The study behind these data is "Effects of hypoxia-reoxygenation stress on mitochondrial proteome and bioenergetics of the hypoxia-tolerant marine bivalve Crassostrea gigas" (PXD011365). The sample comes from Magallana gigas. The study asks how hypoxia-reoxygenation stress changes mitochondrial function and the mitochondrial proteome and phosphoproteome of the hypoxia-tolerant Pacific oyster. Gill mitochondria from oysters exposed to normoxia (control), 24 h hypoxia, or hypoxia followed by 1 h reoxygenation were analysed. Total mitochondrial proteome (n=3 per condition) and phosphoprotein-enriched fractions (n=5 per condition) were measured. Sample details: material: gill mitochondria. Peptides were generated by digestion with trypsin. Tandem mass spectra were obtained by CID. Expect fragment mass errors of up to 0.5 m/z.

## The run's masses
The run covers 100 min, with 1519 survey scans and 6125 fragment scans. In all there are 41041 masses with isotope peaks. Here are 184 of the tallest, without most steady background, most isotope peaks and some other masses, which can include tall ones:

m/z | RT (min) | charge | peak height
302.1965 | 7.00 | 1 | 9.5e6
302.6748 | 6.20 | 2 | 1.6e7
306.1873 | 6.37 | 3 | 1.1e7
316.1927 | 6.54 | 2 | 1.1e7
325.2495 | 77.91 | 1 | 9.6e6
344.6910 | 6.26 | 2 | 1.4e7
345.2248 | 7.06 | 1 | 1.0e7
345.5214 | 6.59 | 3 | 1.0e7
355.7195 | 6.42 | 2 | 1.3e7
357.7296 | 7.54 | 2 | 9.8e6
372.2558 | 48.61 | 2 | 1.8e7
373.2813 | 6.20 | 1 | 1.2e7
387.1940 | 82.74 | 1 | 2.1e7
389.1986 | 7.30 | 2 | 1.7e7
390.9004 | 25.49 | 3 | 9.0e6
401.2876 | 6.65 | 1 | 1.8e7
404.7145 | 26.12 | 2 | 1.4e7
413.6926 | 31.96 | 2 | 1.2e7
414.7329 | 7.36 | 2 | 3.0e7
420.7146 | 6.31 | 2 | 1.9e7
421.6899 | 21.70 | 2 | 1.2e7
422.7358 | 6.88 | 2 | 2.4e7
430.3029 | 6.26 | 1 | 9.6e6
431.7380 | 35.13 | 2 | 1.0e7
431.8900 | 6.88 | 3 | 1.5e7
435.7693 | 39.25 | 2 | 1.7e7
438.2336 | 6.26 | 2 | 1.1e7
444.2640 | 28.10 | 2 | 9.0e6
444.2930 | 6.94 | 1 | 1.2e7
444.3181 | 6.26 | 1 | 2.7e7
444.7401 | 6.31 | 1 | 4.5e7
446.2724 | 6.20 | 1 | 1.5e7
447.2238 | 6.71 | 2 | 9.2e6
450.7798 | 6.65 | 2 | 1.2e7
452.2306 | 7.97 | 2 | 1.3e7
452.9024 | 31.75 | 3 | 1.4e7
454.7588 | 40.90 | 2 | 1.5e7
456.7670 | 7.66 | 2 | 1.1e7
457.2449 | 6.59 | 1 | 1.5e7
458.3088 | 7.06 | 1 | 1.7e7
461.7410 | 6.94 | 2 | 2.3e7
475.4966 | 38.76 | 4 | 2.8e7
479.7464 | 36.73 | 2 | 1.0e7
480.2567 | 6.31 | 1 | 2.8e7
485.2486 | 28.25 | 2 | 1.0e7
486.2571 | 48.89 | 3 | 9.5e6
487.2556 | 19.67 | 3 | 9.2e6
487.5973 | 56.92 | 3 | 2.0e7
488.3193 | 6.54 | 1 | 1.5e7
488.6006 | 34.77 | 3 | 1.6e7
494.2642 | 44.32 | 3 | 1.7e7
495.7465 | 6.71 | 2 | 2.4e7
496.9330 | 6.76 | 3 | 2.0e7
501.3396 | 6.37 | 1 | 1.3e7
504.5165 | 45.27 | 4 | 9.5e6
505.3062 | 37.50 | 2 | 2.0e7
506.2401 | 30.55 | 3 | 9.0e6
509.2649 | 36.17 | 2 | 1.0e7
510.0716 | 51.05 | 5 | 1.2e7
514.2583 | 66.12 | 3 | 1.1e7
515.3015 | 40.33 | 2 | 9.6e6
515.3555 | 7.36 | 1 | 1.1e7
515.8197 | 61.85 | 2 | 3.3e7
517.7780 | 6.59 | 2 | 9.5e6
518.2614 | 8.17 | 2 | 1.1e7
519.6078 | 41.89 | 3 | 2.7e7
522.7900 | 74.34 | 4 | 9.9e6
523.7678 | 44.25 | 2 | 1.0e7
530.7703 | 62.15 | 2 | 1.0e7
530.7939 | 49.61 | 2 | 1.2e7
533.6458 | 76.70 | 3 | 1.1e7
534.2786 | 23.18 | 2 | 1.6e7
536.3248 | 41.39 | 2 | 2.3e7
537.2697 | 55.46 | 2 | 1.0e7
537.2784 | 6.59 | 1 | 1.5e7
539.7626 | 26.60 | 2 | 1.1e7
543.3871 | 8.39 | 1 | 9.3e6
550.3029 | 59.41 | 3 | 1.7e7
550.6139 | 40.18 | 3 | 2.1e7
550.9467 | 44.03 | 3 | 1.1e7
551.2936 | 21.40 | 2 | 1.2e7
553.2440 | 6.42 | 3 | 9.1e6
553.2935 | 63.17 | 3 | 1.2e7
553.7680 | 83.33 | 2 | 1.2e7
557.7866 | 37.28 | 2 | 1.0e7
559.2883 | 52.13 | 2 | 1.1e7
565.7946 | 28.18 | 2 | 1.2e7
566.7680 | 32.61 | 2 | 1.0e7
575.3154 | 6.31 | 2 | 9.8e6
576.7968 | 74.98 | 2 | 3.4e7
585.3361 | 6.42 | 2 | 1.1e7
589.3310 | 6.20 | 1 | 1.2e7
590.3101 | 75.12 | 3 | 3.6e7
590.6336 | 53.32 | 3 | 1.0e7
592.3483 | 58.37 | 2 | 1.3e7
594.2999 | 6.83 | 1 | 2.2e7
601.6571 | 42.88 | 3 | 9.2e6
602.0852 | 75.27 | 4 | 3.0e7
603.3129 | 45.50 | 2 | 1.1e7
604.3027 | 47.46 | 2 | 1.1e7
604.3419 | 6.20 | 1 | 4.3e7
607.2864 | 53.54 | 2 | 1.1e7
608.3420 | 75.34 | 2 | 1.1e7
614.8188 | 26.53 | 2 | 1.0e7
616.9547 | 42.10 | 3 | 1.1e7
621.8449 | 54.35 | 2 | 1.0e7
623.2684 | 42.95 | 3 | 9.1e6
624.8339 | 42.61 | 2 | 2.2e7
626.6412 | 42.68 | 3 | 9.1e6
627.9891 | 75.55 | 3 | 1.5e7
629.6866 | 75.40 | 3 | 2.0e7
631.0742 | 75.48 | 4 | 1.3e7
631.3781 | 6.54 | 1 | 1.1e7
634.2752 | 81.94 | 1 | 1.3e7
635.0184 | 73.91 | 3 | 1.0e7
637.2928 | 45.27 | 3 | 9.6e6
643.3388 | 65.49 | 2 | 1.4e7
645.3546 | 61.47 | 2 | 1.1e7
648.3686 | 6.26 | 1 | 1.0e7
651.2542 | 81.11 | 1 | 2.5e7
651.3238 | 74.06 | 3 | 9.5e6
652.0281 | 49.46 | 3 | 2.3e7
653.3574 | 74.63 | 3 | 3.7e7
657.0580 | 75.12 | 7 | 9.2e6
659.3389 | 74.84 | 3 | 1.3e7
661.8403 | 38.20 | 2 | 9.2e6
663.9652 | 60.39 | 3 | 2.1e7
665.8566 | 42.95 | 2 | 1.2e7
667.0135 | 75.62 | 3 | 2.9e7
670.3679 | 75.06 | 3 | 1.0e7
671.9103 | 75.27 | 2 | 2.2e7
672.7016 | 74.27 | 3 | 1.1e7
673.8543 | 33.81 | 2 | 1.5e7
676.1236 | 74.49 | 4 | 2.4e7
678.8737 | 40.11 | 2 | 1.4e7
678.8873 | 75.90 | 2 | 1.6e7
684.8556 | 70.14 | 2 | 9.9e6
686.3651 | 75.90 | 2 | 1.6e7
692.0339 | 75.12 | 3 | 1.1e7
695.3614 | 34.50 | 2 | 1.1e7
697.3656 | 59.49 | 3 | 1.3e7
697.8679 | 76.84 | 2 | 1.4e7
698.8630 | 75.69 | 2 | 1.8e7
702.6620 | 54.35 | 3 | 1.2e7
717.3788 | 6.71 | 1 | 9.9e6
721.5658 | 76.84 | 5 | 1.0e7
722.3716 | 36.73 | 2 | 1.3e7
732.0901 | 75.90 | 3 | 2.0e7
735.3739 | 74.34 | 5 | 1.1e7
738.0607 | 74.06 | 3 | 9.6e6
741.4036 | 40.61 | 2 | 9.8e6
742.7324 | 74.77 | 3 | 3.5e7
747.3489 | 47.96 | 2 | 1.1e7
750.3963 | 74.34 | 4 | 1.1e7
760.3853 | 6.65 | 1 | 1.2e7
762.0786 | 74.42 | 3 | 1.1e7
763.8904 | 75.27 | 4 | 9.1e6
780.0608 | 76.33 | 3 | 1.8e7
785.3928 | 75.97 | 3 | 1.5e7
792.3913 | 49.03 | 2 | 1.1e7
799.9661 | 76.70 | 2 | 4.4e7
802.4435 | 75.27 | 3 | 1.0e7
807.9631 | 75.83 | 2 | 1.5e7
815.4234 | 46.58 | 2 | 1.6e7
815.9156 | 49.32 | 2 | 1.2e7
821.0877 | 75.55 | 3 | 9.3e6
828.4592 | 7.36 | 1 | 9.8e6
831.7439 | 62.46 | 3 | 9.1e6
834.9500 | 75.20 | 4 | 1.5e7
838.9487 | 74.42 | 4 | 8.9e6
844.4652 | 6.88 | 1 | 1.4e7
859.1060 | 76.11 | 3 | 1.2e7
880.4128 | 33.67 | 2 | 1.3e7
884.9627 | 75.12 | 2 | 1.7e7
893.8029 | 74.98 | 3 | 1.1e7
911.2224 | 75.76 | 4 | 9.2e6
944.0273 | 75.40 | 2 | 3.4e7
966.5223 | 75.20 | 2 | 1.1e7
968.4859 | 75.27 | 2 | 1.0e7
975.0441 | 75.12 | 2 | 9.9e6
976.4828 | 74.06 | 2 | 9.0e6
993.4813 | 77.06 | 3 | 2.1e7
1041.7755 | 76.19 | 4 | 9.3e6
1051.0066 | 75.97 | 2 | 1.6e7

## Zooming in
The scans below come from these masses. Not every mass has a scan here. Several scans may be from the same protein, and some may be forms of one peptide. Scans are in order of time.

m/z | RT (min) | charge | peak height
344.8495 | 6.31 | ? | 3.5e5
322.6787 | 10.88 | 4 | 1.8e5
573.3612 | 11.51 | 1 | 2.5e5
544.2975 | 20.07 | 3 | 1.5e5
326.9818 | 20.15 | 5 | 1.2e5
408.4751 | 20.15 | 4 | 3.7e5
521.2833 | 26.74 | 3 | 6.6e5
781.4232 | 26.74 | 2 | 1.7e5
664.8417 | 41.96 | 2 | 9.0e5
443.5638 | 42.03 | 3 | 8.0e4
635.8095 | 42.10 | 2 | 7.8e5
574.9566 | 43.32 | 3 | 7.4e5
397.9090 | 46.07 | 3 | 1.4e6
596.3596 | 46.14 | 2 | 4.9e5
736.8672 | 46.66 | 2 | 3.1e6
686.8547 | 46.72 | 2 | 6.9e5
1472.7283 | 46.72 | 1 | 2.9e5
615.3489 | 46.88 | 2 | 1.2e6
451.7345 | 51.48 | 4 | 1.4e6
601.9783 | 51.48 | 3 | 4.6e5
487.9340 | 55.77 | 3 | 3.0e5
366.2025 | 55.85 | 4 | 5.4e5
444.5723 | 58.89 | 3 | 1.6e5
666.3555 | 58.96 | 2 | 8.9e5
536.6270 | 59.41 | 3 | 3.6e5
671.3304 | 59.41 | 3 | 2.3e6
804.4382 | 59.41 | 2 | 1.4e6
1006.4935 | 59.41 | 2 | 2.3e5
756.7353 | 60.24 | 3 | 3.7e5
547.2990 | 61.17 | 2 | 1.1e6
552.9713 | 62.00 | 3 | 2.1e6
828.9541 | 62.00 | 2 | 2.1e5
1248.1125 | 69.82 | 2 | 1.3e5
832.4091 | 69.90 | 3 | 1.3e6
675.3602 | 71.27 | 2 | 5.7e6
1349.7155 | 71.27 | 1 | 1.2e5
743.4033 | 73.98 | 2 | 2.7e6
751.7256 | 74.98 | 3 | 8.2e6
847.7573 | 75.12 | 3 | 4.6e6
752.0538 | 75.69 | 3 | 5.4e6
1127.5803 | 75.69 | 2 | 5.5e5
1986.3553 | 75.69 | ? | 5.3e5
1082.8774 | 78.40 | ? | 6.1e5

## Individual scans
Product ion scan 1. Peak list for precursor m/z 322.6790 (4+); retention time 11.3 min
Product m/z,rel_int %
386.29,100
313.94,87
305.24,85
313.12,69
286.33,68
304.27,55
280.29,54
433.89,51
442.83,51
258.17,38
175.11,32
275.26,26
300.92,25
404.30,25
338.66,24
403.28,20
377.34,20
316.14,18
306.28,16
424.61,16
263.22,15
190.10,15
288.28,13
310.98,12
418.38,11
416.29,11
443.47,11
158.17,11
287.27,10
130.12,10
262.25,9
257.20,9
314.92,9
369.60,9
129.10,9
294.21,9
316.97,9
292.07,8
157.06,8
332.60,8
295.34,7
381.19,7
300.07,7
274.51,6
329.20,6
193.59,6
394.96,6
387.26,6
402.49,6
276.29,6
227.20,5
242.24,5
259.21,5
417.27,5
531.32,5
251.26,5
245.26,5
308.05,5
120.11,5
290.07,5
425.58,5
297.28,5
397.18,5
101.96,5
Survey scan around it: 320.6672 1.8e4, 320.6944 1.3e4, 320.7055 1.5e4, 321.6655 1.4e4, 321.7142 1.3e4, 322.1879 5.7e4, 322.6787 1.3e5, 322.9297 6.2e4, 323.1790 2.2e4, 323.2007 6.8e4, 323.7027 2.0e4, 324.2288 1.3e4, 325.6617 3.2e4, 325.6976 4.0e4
Peaks accounted for:
m/z 275.26: y2
m/z 403.28: y3
m/z 531.32: y4
m/z 443.47: b8^2
m/z 130.12: y1-NH3 or b2^2
ID: EEKDAALQQKK
Probability: 0.55

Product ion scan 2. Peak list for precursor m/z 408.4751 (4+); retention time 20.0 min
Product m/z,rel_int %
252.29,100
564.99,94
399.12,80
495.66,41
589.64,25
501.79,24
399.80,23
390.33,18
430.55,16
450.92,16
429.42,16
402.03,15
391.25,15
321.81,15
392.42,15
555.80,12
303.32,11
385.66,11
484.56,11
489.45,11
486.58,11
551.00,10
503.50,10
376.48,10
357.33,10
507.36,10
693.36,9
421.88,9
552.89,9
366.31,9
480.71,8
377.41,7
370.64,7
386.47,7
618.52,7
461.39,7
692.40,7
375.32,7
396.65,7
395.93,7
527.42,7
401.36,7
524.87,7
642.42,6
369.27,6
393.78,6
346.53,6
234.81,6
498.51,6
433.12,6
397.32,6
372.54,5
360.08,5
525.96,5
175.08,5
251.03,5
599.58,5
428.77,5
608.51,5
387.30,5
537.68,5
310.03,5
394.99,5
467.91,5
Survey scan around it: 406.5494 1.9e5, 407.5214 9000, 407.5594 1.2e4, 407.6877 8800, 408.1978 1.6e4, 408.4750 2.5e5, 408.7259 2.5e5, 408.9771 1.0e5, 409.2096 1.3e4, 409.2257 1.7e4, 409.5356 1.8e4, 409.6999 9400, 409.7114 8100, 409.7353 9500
Peaks accounted for:
m/z 450.92: y7^2
m/z 507.36: y8^2
m/z 564.99: y9^2
m/z 608.51: y10^2
m/z 252.29: b5^2
m/z 366.31: b7^2
m/z 430.55: b8^2
m/z 399.12: b4-NH3
m/z 357.33: b7-H2O^2 or y3-NH3
ID: EKSASDLQRELINK
Probability: 0.90

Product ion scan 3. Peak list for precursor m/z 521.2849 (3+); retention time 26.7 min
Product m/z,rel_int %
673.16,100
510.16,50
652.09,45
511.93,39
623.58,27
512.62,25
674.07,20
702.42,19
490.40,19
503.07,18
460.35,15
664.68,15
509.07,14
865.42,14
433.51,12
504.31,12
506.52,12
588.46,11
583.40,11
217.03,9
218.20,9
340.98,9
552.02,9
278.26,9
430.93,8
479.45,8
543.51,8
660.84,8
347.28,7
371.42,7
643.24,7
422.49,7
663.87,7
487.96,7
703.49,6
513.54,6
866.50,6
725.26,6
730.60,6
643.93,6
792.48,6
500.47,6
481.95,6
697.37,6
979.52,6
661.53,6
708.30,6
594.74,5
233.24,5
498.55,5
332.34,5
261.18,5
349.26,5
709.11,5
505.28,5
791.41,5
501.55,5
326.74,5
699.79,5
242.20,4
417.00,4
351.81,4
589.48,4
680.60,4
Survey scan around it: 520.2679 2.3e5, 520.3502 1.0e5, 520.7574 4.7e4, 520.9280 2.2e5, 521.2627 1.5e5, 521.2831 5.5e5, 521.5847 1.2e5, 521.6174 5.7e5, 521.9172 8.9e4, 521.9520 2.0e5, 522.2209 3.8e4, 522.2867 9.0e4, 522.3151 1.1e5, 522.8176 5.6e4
Peaks accounted for:
m/z 218.20: y2
m/z 347.28: y3
m/z 460.35: y4
m/z 588.46: y5
m/z 702.42: y6
m/z 351.81: y6^2
m/z 865.42: y7
m/z 433.51: y7^2
m/z 979.52: y8
m/z 490.40: y8^2
m/z 660.84: y11^2
m/z 242.20: b2
m/z 583.40: b5
m/z 697.37: b6
m/z 349.26: b6^2
m/z 430.93: b7^2
m/z 487.96: b8^2
m/z 552.02: b9^2
m/z 673.16: b11^2
m/z 652.09: y11-H2O^2
m/z 589.48: y5+i
m/z 703.49: y6+i
m/z 866.50: y7+i
ID: LKQNVNYNQLEAK
Probability: 0.99

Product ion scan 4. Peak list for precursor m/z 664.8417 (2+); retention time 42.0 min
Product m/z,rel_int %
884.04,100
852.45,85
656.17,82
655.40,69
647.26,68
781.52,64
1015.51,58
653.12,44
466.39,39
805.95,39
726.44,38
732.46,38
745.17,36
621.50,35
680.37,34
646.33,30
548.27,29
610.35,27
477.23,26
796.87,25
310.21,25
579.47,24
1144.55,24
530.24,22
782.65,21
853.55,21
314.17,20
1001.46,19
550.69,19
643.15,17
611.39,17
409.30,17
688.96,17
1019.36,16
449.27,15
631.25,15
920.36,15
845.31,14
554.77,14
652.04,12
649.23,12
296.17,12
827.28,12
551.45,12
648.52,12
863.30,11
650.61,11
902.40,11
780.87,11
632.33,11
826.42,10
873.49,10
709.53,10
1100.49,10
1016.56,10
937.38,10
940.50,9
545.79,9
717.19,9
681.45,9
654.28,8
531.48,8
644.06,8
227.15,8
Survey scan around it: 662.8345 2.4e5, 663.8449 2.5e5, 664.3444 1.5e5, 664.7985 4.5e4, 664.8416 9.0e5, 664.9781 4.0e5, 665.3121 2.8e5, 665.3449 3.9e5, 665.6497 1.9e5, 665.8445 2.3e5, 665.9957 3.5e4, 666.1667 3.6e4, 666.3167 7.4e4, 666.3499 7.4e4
Peaks accounted for:
m/z 310.21: y2
m/z 409.30: y3
m/z 466.39: y4
m/z 579.47: y5
m/z 680.37: y6
m/z 781.52: y7
m/z 852.45: y8
m/z 1015.51: y9
m/z 1144.55: y10
m/z 621.50: y11^2
m/z 314.17: b3
m/z 477.23: b4
m/z 548.27: b5
m/z 649.23: b6
m/z 863.30: b8
m/z 920.36: b9
m/z 1019.36: b10
m/z 296.17: b3-H2O
m/z 530.24: b5-H2O
m/z 631.25: b6-H2O
m/z 902.40: b9-H2O
m/z 1001.46: b10-H2O
m/z 449.27: a4 or y4-NH3
m/z 656.17: precursor-H2O^2
m/z 681.45: y6+i
m/z 782.65: y7+i
m/z 853.55: y8+i
m/z 1016.56: y9+i
ID: SPEYATTIGVYK
Probability: 0.99

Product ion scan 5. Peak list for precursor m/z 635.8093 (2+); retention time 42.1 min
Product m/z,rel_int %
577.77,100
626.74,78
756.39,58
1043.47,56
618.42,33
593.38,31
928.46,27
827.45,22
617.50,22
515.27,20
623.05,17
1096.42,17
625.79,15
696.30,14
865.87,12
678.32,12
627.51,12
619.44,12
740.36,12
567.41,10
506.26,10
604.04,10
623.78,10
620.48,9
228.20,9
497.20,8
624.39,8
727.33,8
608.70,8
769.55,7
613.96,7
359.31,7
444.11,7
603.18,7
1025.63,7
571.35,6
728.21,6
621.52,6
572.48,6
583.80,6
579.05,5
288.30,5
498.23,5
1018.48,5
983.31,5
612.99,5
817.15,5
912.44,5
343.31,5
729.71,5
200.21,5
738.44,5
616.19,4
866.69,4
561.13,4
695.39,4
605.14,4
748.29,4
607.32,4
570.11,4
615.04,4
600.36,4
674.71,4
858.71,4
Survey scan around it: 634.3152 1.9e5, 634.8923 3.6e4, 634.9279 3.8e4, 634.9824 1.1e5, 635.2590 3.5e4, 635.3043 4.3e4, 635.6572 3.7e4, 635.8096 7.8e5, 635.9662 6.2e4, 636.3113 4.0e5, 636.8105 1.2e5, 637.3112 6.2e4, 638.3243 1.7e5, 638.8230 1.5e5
Peaks accounted for:
m/z 288.30: y2
m/z 359.31: y3
m/z 506.26: y4
m/z 593.38: y5
m/z 756.39: y6
m/z 827.45: y7
m/z 928.46: y8
m/z 1043.47: y9
m/z 228.20: b2
m/z 343.31: b3
m/z 444.11: b4
m/z 515.27: b5
m/z 678.32: b6
m/z 912.44: b8
m/z 983.31: b9
m/z 1096.42: b10
m/z 738.44: y6-H2O
m/z 497.20: b5-H2O
m/z 748.29: b7-NH3
m/z 200.21: a2
m/z 626.74: precursor-H2O^2
ID: NLDTAYSM[Oxidation]ALR
Probability: 0.99

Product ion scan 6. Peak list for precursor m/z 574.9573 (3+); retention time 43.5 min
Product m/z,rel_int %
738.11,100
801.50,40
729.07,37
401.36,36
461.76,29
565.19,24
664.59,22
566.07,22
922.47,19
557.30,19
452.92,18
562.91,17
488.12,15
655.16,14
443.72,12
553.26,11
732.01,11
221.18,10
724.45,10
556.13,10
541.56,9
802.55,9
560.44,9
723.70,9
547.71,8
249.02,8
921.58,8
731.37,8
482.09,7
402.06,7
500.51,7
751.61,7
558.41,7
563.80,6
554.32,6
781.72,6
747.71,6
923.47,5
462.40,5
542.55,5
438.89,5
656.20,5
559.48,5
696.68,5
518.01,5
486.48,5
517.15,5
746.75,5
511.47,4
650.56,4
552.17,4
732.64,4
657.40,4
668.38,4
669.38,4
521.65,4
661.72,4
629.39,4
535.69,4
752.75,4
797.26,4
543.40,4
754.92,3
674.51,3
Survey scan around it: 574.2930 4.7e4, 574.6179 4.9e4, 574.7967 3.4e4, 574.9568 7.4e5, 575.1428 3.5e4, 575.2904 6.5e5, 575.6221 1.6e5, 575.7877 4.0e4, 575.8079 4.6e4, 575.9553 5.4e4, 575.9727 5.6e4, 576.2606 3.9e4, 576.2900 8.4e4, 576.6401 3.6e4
Peaks accounted for:
m/z 801.50: y7
m/z 401.36: y7^2
m/z 500.51: y9^2
m/z 664.59: y12^2
m/z 738.11: y13^2
m/z 541.56: y14^3
m/z 249.02: b2
m/z 724.45: b6
m/z 922.47: b8
m/z 461.76: b8^2
m/z 557.30: y5-H2O
m/z 729.07: y13-H2O^2
m/z 452.92: b8-H2O^2
m/z 221.18: a2
m/z 802.55: y7+i
m/z 923.47: b8+i
ID: TFM[Oxidation]GRDPTPEPFLAK
Probability: 0.99

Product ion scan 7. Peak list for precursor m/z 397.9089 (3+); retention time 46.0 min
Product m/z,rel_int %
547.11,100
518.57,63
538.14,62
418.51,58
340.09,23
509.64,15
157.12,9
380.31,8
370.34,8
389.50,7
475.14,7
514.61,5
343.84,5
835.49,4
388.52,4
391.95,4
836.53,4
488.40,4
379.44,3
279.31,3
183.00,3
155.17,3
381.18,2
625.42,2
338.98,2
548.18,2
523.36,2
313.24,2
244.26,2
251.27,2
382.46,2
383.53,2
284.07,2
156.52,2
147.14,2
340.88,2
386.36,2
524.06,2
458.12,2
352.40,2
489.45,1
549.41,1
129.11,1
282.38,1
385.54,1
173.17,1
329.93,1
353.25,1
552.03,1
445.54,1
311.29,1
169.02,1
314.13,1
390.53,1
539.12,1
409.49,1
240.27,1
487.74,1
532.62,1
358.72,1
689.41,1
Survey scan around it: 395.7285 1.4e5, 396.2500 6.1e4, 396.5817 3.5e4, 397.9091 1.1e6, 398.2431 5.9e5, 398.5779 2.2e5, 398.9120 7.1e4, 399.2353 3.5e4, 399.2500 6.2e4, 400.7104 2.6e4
Peaks accounted for:
m/z 488.40: y4
m/z 625.42: y5
m/z 313.24: y5^2
m/z 835.49: y7
m/z 418.51: y7^2
m/z 475.14: y8^2
m/z 518.57: y9^2
m/z 547.11: y10^2
m/z 157.12: b2
m/z 523.36: b10^2
m/z 509.64: y9-H2O^2
m/z 340.09: y9-H2O^3
m/z 538.14: y10-H2O^2
m/z 343.84: b7-H2O^2
m/z 391.95: precursor-H2O^3
m/z 489.45: y4+i
ID: VGSLPLHVLEK
Probability: 0.99

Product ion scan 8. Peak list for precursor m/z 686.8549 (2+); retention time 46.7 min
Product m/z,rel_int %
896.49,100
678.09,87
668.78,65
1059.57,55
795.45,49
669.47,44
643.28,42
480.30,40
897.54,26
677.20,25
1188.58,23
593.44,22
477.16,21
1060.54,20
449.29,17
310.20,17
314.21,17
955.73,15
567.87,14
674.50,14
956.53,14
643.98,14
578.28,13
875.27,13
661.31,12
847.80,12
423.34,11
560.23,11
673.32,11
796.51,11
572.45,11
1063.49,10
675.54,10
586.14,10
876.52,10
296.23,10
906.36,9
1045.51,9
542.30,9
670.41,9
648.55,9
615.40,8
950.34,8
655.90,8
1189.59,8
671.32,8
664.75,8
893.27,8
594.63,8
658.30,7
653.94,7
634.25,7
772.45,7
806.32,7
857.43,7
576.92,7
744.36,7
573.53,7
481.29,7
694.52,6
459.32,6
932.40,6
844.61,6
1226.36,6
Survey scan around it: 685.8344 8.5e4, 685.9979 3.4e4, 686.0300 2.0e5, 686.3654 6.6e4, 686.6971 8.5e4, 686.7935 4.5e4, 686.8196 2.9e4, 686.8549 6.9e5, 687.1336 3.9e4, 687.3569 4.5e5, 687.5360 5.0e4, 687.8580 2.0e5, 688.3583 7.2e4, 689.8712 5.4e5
Peaks accounted for:
m/z 310.20: y2
m/z 423.34: y3
m/z 480.30: y4
m/z 593.44: y5
m/z 694.52: y6
m/z 795.45: y7
m/z 896.49: y8
m/z 1059.57: y9
m/z 1188.58: y10
m/z 643.28: y11^2
m/z 314.21: b3
m/z 477.16: b4
m/z 578.28: b5
m/z 950.34: b9
m/z 1063.49: b10
m/z 296.23: b3-H2O
m/z 459.32: b4-H2O
m/z 560.23: b5-H2O
m/z 661.31: b6-H2O
m/z 932.40: b9-H2O
m/z 1045.51: b10-H2O
m/z 678.09: precursor-H2O^2
m/z 481.29: y4+i
m/z 594.63: y5+i
m/z 796.51: y7+i
m/z 897.54: y8+i
m/z 1060.54: y9+i
m/z 1189.59: y10+i
ID: SPEYTTTIGLYK
Probability: 0.99

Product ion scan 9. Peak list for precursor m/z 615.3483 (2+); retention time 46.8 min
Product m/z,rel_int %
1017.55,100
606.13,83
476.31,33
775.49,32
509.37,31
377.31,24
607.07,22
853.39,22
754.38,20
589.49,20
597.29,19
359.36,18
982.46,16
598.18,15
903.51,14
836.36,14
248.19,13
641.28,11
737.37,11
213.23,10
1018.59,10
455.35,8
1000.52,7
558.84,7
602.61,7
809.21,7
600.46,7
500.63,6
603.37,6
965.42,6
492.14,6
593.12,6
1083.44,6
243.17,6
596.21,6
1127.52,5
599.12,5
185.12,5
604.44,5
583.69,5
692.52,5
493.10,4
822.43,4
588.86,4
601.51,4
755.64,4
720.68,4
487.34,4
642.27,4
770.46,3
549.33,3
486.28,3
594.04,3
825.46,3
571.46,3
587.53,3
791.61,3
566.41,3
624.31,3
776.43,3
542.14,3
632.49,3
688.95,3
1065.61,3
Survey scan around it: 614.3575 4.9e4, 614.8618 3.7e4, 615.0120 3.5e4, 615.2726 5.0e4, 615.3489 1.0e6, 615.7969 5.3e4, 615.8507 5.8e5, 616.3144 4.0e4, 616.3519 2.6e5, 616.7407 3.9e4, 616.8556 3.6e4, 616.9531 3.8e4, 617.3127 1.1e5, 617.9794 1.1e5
Peaks accounted for:
m/z 248.19: y2
m/z 377.31: y3
m/z 476.31: y4
m/z 589.49: y5
m/z 775.49: y6
m/z 903.51: y7
m/z 1017.55: y8
m/z 509.37: y8^2
m/z 558.84: y9^2
m/z 213.23: b2
m/z 455.35: b4
m/z 641.28: b5
m/z 754.38: b6
m/z 853.39: b7
m/z 982.46: b8
m/z 359.36: y3-H2O
m/z 571.46: y5-H2O
m/z 1000.52: y8-NH3
m/z 624.31: b5-NH3
m/z 737.37: b6-NH3
m/z 836.36: b7-NH3
m/z 1065.61: b9-H2O
m/z 185.12: a2
m/z 606.13: precursor-H2O^2
m/z 642.27: b5+i
m/z 776.43: y6+i
m/z 1018.59: y8+i
ID: IVNQWIVETK
Probability: 0.99

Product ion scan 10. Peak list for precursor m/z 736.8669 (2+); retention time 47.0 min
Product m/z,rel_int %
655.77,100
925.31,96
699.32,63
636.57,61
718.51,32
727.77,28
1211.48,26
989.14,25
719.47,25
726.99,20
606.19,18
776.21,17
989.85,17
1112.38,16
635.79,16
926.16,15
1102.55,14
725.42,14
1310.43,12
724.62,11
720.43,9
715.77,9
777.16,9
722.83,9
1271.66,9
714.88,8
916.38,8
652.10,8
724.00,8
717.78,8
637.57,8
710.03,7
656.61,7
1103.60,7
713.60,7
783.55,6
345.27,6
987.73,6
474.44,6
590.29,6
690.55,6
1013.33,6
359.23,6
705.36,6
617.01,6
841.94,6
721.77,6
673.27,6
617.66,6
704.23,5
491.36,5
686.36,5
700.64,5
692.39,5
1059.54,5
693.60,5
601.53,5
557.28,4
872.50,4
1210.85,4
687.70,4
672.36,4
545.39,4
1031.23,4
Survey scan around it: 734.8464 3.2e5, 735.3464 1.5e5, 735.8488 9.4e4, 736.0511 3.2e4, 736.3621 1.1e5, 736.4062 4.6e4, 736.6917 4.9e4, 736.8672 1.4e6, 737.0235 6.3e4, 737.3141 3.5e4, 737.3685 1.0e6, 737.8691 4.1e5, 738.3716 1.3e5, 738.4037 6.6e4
Peaks accounted for:
m/z 673.27: y7
m/z 916.38: y9
m/z 557.28: b6
m/z 686.36: b7
m/z 1013.33: b10
m/z 1112.38: b11
m/z 1211.48: b12
m/z 1310.43: b13
m/z 727.77: precursor-H2O^2
ID: VADDGVENNVVVVSG
Probability: 0.99

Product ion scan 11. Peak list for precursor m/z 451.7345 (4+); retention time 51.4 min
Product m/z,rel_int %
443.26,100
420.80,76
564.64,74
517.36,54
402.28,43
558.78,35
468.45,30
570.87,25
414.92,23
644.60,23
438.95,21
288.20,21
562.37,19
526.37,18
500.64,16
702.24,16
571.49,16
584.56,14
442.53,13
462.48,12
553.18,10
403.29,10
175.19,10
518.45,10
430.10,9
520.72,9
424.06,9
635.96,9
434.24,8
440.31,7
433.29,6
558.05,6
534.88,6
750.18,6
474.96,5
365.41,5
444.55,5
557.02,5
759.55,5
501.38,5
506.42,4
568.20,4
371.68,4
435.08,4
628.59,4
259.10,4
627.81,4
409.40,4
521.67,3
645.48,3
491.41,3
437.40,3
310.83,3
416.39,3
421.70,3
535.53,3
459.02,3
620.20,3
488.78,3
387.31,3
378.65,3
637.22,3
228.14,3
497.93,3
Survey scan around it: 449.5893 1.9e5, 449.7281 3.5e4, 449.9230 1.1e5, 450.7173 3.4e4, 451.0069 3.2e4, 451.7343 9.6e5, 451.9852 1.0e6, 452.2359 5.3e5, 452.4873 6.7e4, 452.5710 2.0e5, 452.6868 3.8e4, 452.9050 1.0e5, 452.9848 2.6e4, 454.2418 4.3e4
Peaks accounted for:
m/z 175.19: y1
m/z 288.20: y2
m/z 402.28: y3
m/z 517.36: y4
m/z 534.88: y8^2
m/z 584.56: y9^2
m/z 564.64: y14^3
m/z 228.14: b2
m/z 637.22: b6
m/z 570.87: b10^2
m/z 644.60: b11^2
m/z 430.10: b11^3
m/z 702.24: b12^2
m/z 468.45: b12^3
m/z 403.29: y3+i
m/z 518.45: y4+i
ID: LNHQGSVKEFFDNIR
Probability: 0.99

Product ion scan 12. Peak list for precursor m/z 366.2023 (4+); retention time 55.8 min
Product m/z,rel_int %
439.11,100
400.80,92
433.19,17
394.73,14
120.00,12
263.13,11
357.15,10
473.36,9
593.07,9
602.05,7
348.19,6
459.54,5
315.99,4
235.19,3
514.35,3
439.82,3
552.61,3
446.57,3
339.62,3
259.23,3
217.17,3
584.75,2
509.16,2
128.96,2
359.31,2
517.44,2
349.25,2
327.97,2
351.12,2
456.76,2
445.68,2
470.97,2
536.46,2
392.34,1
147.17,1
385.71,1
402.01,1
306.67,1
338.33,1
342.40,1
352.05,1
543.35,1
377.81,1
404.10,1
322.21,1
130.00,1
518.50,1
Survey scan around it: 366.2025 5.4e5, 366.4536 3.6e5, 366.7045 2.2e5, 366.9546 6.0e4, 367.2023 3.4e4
Peaks accounted for:
m/z 259.23: y5^2
m/z 400.80: y10^3
m/z 439.11: y11^3
m/z 263.13: b2
m/z 473.36: b7^2
m/z 552.61: b9^2
m/z 602.05: b10^2
m/z 357.15: y9-H2O^3
m/z 394.73: y10-H2O^3
m/z 514.35: b4-H2O
m/z 593.07: b10-H2O^2
m/z 235.19: a2
m/z 348.19: a3
m/z 120.00: imm. F
ID: FDIREFHASVLK
Probability: 0.99

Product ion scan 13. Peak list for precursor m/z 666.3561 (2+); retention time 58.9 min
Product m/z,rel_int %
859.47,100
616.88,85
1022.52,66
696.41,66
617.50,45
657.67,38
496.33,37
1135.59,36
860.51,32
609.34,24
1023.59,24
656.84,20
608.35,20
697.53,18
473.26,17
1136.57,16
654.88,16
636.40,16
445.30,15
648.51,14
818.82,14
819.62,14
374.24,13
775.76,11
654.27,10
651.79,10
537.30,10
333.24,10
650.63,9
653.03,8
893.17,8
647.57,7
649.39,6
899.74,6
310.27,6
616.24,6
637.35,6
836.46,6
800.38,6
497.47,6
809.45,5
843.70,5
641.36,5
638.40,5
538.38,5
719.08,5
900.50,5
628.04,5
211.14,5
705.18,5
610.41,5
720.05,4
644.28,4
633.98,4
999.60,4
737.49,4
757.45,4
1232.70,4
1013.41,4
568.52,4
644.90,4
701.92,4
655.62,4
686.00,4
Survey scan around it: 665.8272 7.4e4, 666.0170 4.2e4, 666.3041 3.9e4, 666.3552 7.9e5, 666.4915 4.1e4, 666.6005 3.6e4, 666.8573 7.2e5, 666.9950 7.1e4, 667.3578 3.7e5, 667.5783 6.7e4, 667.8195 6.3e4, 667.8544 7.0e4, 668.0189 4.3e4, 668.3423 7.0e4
Peaks accounted for:
m/z 333.24: y3
m/z 496.33: y4
m/z 609.34: y5
m/z 696.41: y6
m/z 859.47: y7
m/z 1022.52: y8
m/z 1135.59: y9
m/z 568.52: y9^2
m/z 1232.70: y10
m/z 616.88: y10^2
m/z 310.27: b3
m/z 473.26: b4
m/z 636.40: b5
m/z 836.46: b7
m/z 999.60: b8
m/z 445.30: a4
m/z 657.67: precursor-H2O^2
m/z 497.47: y4+i
m/z 610.41: y5+i
m/z 637.35: b5+i
m/z 697.53: y6+i
m/z 860.51: y7+i
m/z 1023.59: y8+i
m/z 1136.57: y9+i
ID: VPLYYSLYTGR
Probability: 0.99

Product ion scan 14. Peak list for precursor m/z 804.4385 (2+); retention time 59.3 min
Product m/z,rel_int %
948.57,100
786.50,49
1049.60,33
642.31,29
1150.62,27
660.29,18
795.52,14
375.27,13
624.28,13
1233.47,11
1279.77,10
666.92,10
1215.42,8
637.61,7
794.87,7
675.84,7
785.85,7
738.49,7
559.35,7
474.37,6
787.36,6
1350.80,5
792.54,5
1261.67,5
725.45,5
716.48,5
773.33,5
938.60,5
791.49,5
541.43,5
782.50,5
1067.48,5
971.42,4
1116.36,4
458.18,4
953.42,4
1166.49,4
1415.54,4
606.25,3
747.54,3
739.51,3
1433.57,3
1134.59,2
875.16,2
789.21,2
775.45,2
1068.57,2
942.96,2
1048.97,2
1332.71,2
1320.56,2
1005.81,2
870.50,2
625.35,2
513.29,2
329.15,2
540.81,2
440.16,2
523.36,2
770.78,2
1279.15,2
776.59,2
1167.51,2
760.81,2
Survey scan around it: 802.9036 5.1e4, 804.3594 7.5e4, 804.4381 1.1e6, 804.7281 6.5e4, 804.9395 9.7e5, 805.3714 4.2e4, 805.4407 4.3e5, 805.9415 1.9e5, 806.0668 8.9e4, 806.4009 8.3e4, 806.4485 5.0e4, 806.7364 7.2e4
Peaks accounted for:
m/z 375.27: y3
m/z 474.37: y4
m/z 738.49: y6
m/z 948.57: y8
m/z 1049.60: y9
m/z 1150.62: y10
m/z 1279.77: y11
m/z 1350.80: y12
m/z 725.45: y13^2
m/z 329.15: b4
m/z 458.18: b5
m/z 559.35: b6
m/z 660.29: b7
m/z 870.50: b9
m/z 971.42: b10
m/z 1134.59: b11
m/z 1261.67: y11-H2O
m/z 1332.71: y12-H2O
m/z 666.92: y12-H2O^2
m/z 440.16: b5-H2O
m/z 541.43: b6-H2O
m/z 642.31: b7-H2O
m/z 795.52: precursor-H2O^2
ID: SAVAETTPLTYVSLR
Probability: 0.99

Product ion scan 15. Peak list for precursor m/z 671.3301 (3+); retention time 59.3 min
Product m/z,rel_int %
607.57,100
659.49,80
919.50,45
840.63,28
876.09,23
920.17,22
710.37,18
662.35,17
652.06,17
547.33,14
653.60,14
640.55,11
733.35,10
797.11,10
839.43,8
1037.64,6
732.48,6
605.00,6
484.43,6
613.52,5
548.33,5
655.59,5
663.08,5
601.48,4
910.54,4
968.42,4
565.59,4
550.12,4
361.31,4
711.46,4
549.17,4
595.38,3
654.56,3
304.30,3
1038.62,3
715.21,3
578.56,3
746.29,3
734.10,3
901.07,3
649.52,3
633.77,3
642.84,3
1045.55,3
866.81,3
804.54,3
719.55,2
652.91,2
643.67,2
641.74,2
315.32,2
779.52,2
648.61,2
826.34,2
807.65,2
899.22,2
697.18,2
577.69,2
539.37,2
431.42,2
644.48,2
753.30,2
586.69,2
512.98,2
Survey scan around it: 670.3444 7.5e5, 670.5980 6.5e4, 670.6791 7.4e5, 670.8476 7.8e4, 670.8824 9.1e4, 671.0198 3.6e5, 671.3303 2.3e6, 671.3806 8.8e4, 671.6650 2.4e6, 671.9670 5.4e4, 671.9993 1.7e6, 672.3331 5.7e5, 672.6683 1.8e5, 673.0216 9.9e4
Peaks accounted for:
m/z 361.31: y2
m/z 547.33: y4
m/z 710.37: y5
m/z 839.43: y6
m/z 605.00: y9^2
m/z 640.55: y10^2
m/z 732.48: y12^2
m/z 797.11: y13^2
m/z 840.63: y14^2
m/z 876.09: y15^2
m/z 662.35: b7
m/z 733.35: b8
m/z 804.54: b9
m/z 1045.55: b11
m/z 652.06: b13^2
m/z 607.57: y16-H2O^3
m/z 919.50: y16^2 or b17^2
m/z 711.46: y5+i
ID: SSSASELAALQKEYGEWR
Probability: 0.99

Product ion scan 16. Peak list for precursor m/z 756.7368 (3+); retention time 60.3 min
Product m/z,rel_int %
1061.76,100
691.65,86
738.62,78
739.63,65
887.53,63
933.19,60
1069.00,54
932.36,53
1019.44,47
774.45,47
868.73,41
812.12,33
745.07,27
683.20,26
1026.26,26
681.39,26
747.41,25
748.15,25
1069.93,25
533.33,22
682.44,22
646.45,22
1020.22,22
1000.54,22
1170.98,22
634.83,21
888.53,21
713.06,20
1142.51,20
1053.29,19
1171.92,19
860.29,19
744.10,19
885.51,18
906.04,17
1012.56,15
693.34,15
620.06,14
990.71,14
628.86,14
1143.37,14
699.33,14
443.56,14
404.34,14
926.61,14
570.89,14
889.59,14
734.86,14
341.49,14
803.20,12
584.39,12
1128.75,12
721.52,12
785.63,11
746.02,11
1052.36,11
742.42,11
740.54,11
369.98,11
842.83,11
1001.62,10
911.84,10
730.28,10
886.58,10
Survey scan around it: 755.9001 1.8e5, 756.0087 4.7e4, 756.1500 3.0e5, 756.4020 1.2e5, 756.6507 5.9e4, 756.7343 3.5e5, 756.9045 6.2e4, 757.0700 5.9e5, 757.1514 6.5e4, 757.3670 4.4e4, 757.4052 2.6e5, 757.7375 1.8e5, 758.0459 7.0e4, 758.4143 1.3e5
Peaks accounted for:
m/z 404.34: y4
m/z 533.33: y5
m/z 646.45: y6
m/z 774.45: y7
m/z 887.53: y8
m/z 1000.54: y9
m/z 1128.75: y10
m/z 628.86: y11^2
m/z 721.52: y13^2
m/z 785.63: y14^2
m/z 584.39: b6
m/z 699.33: b7
m/z 1012.56: b10
m/z 570.89: b11^2
m/z 634.83: b12^2
m/z 691.65: b13^2
m/z 748.15: b14^2
m/z 812.12: b15^2
m/z 868.73: b16^2
m/z 933.19: b17^2
m/z 990.71: b18^2
m/z 1026.26: b19^2
m/z 1061.76: b20^2
m/z 681.39: b7-H2O or y18^3
m/z 888.53: y8+i
m/z 1001.62: y9+i
ID: GGLKLDDQGQQQLIQLEDAAK
Probability: 0.99

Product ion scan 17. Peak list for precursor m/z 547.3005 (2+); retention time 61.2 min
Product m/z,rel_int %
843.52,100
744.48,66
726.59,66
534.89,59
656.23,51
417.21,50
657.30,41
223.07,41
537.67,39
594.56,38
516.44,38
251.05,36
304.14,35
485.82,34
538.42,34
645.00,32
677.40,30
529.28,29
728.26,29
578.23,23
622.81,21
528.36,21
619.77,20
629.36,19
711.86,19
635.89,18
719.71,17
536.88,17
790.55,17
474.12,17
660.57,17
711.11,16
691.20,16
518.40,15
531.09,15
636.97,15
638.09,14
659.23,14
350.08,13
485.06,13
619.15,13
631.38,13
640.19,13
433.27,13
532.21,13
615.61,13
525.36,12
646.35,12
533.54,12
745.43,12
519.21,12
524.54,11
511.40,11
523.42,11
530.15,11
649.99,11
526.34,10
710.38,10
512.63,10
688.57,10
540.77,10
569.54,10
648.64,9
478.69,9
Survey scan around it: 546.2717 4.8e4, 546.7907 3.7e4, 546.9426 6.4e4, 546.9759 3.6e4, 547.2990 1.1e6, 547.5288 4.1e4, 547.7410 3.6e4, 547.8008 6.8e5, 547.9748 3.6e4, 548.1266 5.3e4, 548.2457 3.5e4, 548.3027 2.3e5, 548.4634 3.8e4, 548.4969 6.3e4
Peaks accounted for:
m/z 304.14: y2
m/z 417.21: y3
m/z 516.44: y4
m/z 629.36: y5
m/z 744.48: y6
m/z 843.52: y7
m/z 251.05: b2
m/z 350.08: b3
m/z 578.23: b5
m/z 677.40: b6
m/z 223.07: a2
m/z 745.43: y6+i
ID: SYVDLVLER
Probability: 0.99

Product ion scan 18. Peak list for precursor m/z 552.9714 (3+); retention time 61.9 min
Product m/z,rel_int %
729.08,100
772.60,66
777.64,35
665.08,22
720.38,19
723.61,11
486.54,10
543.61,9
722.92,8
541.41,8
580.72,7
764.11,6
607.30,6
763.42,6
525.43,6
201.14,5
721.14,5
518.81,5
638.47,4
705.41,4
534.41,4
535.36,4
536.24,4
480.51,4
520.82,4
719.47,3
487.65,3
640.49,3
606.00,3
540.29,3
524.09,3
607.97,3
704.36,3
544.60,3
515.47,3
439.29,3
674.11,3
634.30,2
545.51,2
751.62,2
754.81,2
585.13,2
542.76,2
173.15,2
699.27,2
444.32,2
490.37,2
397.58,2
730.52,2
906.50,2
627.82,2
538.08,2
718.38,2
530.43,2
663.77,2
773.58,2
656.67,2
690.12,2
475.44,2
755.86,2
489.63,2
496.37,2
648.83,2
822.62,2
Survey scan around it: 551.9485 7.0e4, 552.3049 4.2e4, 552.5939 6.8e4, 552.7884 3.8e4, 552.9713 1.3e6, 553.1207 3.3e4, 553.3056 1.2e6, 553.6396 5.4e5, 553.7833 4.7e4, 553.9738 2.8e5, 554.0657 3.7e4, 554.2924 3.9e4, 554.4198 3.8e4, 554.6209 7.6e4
Peaks accounted for:
m/z 525.43: y4
m/z 638.47: y5
m/z 751.62: y6
m/z 665.08: y11^2
m/z 729.08: y12^2
m/z 486.54: y12^3
m/z 772.60: y13^2
m/z 201.14: b2
m/z 444.32: b4
m/z 906.50: b8
m/z 173.15: a2
m/z 720.38: y12-NH3^2 or y12-H2O^2
ID: LSQDYEVALLQHLK
Probability: 0.99

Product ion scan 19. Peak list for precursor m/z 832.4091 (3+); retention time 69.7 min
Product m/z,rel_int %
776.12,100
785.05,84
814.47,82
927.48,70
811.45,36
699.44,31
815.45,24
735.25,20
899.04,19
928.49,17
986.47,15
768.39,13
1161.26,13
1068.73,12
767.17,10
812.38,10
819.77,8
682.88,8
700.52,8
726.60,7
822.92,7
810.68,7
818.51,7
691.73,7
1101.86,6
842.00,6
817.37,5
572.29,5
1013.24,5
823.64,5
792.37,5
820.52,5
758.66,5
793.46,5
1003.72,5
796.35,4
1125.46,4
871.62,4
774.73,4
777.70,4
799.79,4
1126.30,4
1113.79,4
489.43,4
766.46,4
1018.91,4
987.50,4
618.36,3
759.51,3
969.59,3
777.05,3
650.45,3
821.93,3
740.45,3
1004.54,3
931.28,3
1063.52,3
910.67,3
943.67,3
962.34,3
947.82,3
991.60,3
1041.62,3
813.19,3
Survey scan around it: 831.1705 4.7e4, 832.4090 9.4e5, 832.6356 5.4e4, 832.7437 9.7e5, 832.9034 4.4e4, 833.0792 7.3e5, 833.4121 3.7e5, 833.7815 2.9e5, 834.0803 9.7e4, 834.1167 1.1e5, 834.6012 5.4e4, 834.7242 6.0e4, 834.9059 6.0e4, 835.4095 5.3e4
Peaks accounted for:
m/z 489.43: y4
m/z 699.44: y6
m/z 814.47: y7
m/z 927.48: y8
m/z 1113.79: y10
m/z 811.45: b7
m/z 735.25: b13^2
m/z 785.05: b14^2
m/z 1068.73: b19^2
m/z 1161.26: b21^2
m/z 776.12: b14-H2O^2
m/z 700.52: y6+i
m/z 812.38: b7+i
m/z 815.45: y7+i
m/z 928.49: y8+i
ID: HLQDSTEPPTFESVIDPLENAR
Probability: 0.99

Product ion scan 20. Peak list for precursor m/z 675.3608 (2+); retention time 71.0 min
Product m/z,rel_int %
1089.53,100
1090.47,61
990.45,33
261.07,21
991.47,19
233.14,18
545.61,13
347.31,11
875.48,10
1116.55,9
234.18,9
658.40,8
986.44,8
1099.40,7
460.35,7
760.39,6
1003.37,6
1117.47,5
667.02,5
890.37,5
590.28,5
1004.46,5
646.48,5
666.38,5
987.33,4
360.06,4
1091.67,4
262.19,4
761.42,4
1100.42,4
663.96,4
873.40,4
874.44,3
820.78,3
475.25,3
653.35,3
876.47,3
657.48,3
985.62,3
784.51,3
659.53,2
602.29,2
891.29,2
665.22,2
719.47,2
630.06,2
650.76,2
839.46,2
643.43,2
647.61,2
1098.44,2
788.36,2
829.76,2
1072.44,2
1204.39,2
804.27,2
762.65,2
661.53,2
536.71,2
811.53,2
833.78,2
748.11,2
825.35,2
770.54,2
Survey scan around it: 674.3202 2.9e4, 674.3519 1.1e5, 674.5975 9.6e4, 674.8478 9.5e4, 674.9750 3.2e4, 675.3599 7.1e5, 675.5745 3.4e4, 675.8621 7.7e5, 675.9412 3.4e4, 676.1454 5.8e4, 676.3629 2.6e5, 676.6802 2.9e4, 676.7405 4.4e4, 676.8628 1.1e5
Peaks accounted for:
m/z 347.31: y3
m/z 460.35: y4
m/z 646.48: y5
m/z 760.39: y6
m/z 875.48: y7
m/z 990.45: y8
m/z 1089.53: y9
m/z 545.61: y9^2
m/z 261.07: b2
m/z 360.06: b3
m/z 475.25: b4
m/z 590.28: b5
m/z 890.37: b7
m/z 1003.37: b8
m/z 1116.55: b9
m/z 873.40: b7-NH3
m/z 986.44: b8-NH3
m/z 1098.44: b9-H2O
m/z 233.14: a2
m/z 666.38: precursor-H2O^2
m/z 647.61: y5+i
m/z 761.42: y6+i
m/z 876.47: y7+i
m/z 891.29: b7+i
m/z 987.33: b8-NH3+i
m/z 991.47: y8+i
m/z 1004.46: b8+i
m/z 1090.47: y9+i
m/z 1117.47: b9+i
ID: FIVDDNWIISK
Probability: 0.99

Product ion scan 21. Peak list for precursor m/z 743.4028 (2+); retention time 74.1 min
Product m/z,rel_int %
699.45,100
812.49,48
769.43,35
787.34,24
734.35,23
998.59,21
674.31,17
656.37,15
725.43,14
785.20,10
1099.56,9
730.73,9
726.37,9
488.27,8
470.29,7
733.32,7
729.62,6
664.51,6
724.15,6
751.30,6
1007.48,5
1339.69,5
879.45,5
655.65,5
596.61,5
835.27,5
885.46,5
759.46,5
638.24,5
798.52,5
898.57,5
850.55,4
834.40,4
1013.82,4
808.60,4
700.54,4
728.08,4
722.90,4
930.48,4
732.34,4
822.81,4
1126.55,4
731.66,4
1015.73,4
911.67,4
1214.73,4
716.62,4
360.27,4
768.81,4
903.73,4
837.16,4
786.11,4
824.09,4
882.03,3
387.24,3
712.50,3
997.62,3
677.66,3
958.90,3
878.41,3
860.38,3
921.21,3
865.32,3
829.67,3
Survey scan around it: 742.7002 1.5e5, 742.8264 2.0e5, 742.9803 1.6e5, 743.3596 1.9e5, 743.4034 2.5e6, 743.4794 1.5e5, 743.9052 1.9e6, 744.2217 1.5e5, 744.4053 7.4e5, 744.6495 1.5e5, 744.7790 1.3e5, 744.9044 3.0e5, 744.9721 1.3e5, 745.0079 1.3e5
Peaks accounted for: -
ID: not identified

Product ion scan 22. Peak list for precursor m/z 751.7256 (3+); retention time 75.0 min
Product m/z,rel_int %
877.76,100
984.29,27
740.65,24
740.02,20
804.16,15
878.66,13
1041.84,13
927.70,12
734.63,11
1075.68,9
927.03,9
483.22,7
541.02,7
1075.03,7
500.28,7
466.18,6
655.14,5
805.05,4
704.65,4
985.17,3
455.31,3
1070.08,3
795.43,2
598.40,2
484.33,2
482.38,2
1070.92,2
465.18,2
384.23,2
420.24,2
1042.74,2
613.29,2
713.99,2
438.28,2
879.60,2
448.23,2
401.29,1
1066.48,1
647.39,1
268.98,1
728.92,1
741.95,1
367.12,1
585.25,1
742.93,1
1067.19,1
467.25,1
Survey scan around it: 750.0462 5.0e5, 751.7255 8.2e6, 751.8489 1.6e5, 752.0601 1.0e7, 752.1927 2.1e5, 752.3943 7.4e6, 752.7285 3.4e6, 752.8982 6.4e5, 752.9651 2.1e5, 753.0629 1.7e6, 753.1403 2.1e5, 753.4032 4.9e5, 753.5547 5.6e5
Peaks accounted for:
m/z 541.02: y9^2
m/z 598.40: y10^2
m/z 655.14: y11^2
m/z 704.65: y12^2
m/z 740.02: y13^2
m/z 804.16: y14^2
m/z 877.76: y15^2
m/z 927.03: y16^2
m/z 984.29: y17^2
m/z 1041.84: y18^2
m/z 1070.08: y19^2
m/z 500.28: b5
m/z 483.22: b5-NH3
ID: NGDNVFQAVIDLPKGEYVFK
Probability: 0.99

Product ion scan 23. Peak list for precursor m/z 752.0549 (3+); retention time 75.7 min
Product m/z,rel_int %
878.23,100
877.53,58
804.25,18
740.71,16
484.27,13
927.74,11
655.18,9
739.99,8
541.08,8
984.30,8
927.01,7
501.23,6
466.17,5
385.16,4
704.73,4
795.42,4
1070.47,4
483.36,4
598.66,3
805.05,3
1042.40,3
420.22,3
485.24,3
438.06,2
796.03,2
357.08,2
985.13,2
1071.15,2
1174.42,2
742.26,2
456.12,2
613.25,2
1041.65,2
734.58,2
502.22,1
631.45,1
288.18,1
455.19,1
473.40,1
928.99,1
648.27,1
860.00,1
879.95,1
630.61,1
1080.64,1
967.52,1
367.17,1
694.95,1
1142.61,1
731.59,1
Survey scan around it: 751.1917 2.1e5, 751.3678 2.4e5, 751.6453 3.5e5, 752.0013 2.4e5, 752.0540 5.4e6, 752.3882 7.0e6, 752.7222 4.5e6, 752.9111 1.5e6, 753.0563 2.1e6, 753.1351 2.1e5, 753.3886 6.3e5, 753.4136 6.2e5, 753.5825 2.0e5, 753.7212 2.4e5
Compared with scan 22, the neutral mass is about 0.99 Da heavier. Shared peaks include that scan's y10^2, y11^2, y12^2, y13^2, y14^2, y15^2, y16^2 and y17^2.
Peaks accounted for:
m/z 541.08: y9^2
m/z 598.66: y10^2
m/z 655.18: y11^2
m/z 704.73: y12^2
m/z 739.99: y13^2
m/z 804.25: y14^2
m/z 877.53: y15^2
m/z 927.01: y16^2
m/z 984.30: y17^2
m/z 501.23: b5
m/z 385.16: b4-NH3
m/z 1042.40: b10-NH3
m/z 484.27: y8^2 or b5-NH3
m/z 502.22: b5+i
ID: N[Deamidated]GDNVFQAVIDLPKGEYVFK
Probability: 0.85
Close rivals: NGDN[Deamidated]VFQAVIDLPKGEYVFK - 0.05

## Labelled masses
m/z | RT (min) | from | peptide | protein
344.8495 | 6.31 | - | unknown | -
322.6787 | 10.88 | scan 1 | EEKDAALQQKK (uncertain) | -
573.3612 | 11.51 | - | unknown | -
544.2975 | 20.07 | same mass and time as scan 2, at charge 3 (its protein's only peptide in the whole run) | EKSASDLQRELINK | U5 small nuclear ribonucleoprotein 200 kDa helicase (K1QV13) (rests on one peptide)
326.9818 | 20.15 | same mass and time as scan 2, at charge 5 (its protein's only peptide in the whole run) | EKSASDLQRELINK | U5 small nuclear ribonucleoprotein 200 kDa helicase (K1QV13) (rests on one peptide)
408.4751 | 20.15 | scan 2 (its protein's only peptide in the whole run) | EKSASDLQRELINK | U5 small nuclear ribonucleoprotein 200 kDa helicase (K1QV13) (rests on one peptide)
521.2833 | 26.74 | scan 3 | LKQNVNYNQLEAK | DUF885 domain-containing protein (A0A8W8ITS4)
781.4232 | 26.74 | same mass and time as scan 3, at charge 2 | LKQNVNYNQLEAK | DUF885 domain-containing protein (A0A8W8ITS4)
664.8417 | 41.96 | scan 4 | SPEYATTIGVYK | a variant or close relative of DUF885 domain-containing protein (A0A8W8ITS4)
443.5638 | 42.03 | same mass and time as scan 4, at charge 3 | SPEYATTIGVYK | a variant or close relative of DUF885 domain-containing protein (A0A8W8ITS4)
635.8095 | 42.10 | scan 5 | NLDTAYSM[Oxidation]ALR | RNA helicase (K1Q8C5)
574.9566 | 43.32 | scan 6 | TFM[Oxidation]GRDPTPEPFLAK | RNA helicase (K1Q8C5)
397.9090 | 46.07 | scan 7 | VGSLPLHVLEK | DUF885 domain-containing protein (A0A8W8ITS4)
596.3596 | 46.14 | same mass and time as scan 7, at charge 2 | VGSLPLHVLEK | DUF885 domain-containing protein (A0A8W8ITS4)
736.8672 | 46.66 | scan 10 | VADDGVENNVVVVSG | 5'-AMP-activated protein kinase subunit beta-1 (A0A8W8HT89)
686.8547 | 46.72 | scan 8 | SPEYTTTIGLYK | DUF885 domain-containing protein (A0A8W8ITS4)
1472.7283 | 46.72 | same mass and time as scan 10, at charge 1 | VADDGVENNVVVVSG | 5'-AMP-activated protein kinase subunit beta-1 (A0A8W8HT89)
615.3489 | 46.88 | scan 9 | IVNQWIVETK | DUF885 domain-containing protein (A0A8W8ITS4)
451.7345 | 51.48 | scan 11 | LNHQGSVKEFFDNIR | DUF885 domain-containing protein (A0A8W8ITS4)
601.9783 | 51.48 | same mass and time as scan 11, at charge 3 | LNHQGSVKEFFDNIR | DUF885 domain-containing protein (A0A8W8ITS4)
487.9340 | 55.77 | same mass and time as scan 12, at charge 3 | FDIREFHASVLK | DUF885 domain-containing protein (A0A8W8ITS4)
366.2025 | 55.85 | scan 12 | FDIREFHASVLK | DUF885 domain-containing protein (A0A8W8ITS4)
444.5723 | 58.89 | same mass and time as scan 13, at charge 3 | VPLYYSLYTGR | RNA helicase (K1Q8C5)
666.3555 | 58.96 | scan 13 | VPLYYSLYTGR | RNA helicase (K1Q8C5)
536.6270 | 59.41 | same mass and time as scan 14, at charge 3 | SAVAETTPLTYVSLR | RNA helicase (K1Q8C5)
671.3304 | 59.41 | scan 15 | SSSASELAALQKEYGEWR | DUF885 domain-containing protein (A0A8W8ITS4)
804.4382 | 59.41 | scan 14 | SAVAETTPLTYVSLR | RNA helicase (K1Q8C5)
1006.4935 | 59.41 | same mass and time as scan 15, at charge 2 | SSSASELAALQKEYGEWR | DUF885 domain-containing protein (A0A8W8ITS4)
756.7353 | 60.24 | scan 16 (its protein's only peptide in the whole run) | GGLKLDDQGQQQLIQLEDAAK | Staphylococcal nuclease domain-containing protein 1 (A0A8W8JHY1) (rests on one peptide)
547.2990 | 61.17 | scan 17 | SYVDLVLER | RNA helicase (K1Q8C5)
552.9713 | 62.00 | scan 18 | LSQDYEVALLQHLK | RNA helicase (K1Q8C5)
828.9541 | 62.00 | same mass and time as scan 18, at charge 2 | LSQDYEVALLQHLK | RNA helicase (K1Q8C5)
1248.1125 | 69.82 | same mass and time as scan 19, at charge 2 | HLQDSTEPPTFESVIDPLENAR | RNA helicase (K1Q8C5)
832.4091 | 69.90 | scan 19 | HLQDSTEPPTFESVIDPLENAR | RNA helicase (K1Q8C5)
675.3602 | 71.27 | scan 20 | FIVDDNWIISK | 5'-AMP-activated protein kinase subunit beta-1 (A0A8W8HT89)
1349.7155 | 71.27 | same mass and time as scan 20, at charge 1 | FIVDDNWIISK | 5'-AMP-activated protein kinase subunit beta-1 (A0A8W8HT89)
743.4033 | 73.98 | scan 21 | unknown | -
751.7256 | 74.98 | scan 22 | NGDNVFQAVIDLPKGEYVFK | 5'-AMP-activated protein kinase subunit beta-1 (A0A8W8HT89)
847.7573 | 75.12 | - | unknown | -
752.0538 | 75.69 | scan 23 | N[Deamidated]GDNVFQAVIDLPKGEYVFK (site uncertain) | 5'-AMP-activated protein kinase subunit beta-1 (A0A8W8HT89)
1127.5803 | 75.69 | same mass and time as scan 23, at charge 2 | N[Deamidated]GDNVFQAVIDLPKGEYVFK (site uncertain) | 5'-AMP-activated protein kinase subunit beta-1 (A0A8W8HT89)
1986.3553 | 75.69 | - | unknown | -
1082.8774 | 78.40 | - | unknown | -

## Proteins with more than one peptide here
- Scans 3, 4, 7, 8, 9, 11, 12 and 15: 8 peptides of DUF885 domain-containing protein (A0A8W8ITS4, Magallana gigas) or of its close relatives.
- Scans 5, 6, 13, 14, 17, 18 and 19: 7 peptides of RNA helicase (CGI_10020391, K1Q8C5, Magallana gigas). These scans cover residues 489-535, 629-639, 735-743, 885-899 and 1121-1135 of its 1146 residues.
- Scans 10, 20, 22 and 23: 3 peptides of 5'-AMP-activated protein kinase subunit beta-1 (A0A8W8HT89, Magallana gigas). These scans cover residues 618-648 and 654-668 of its 668 residues.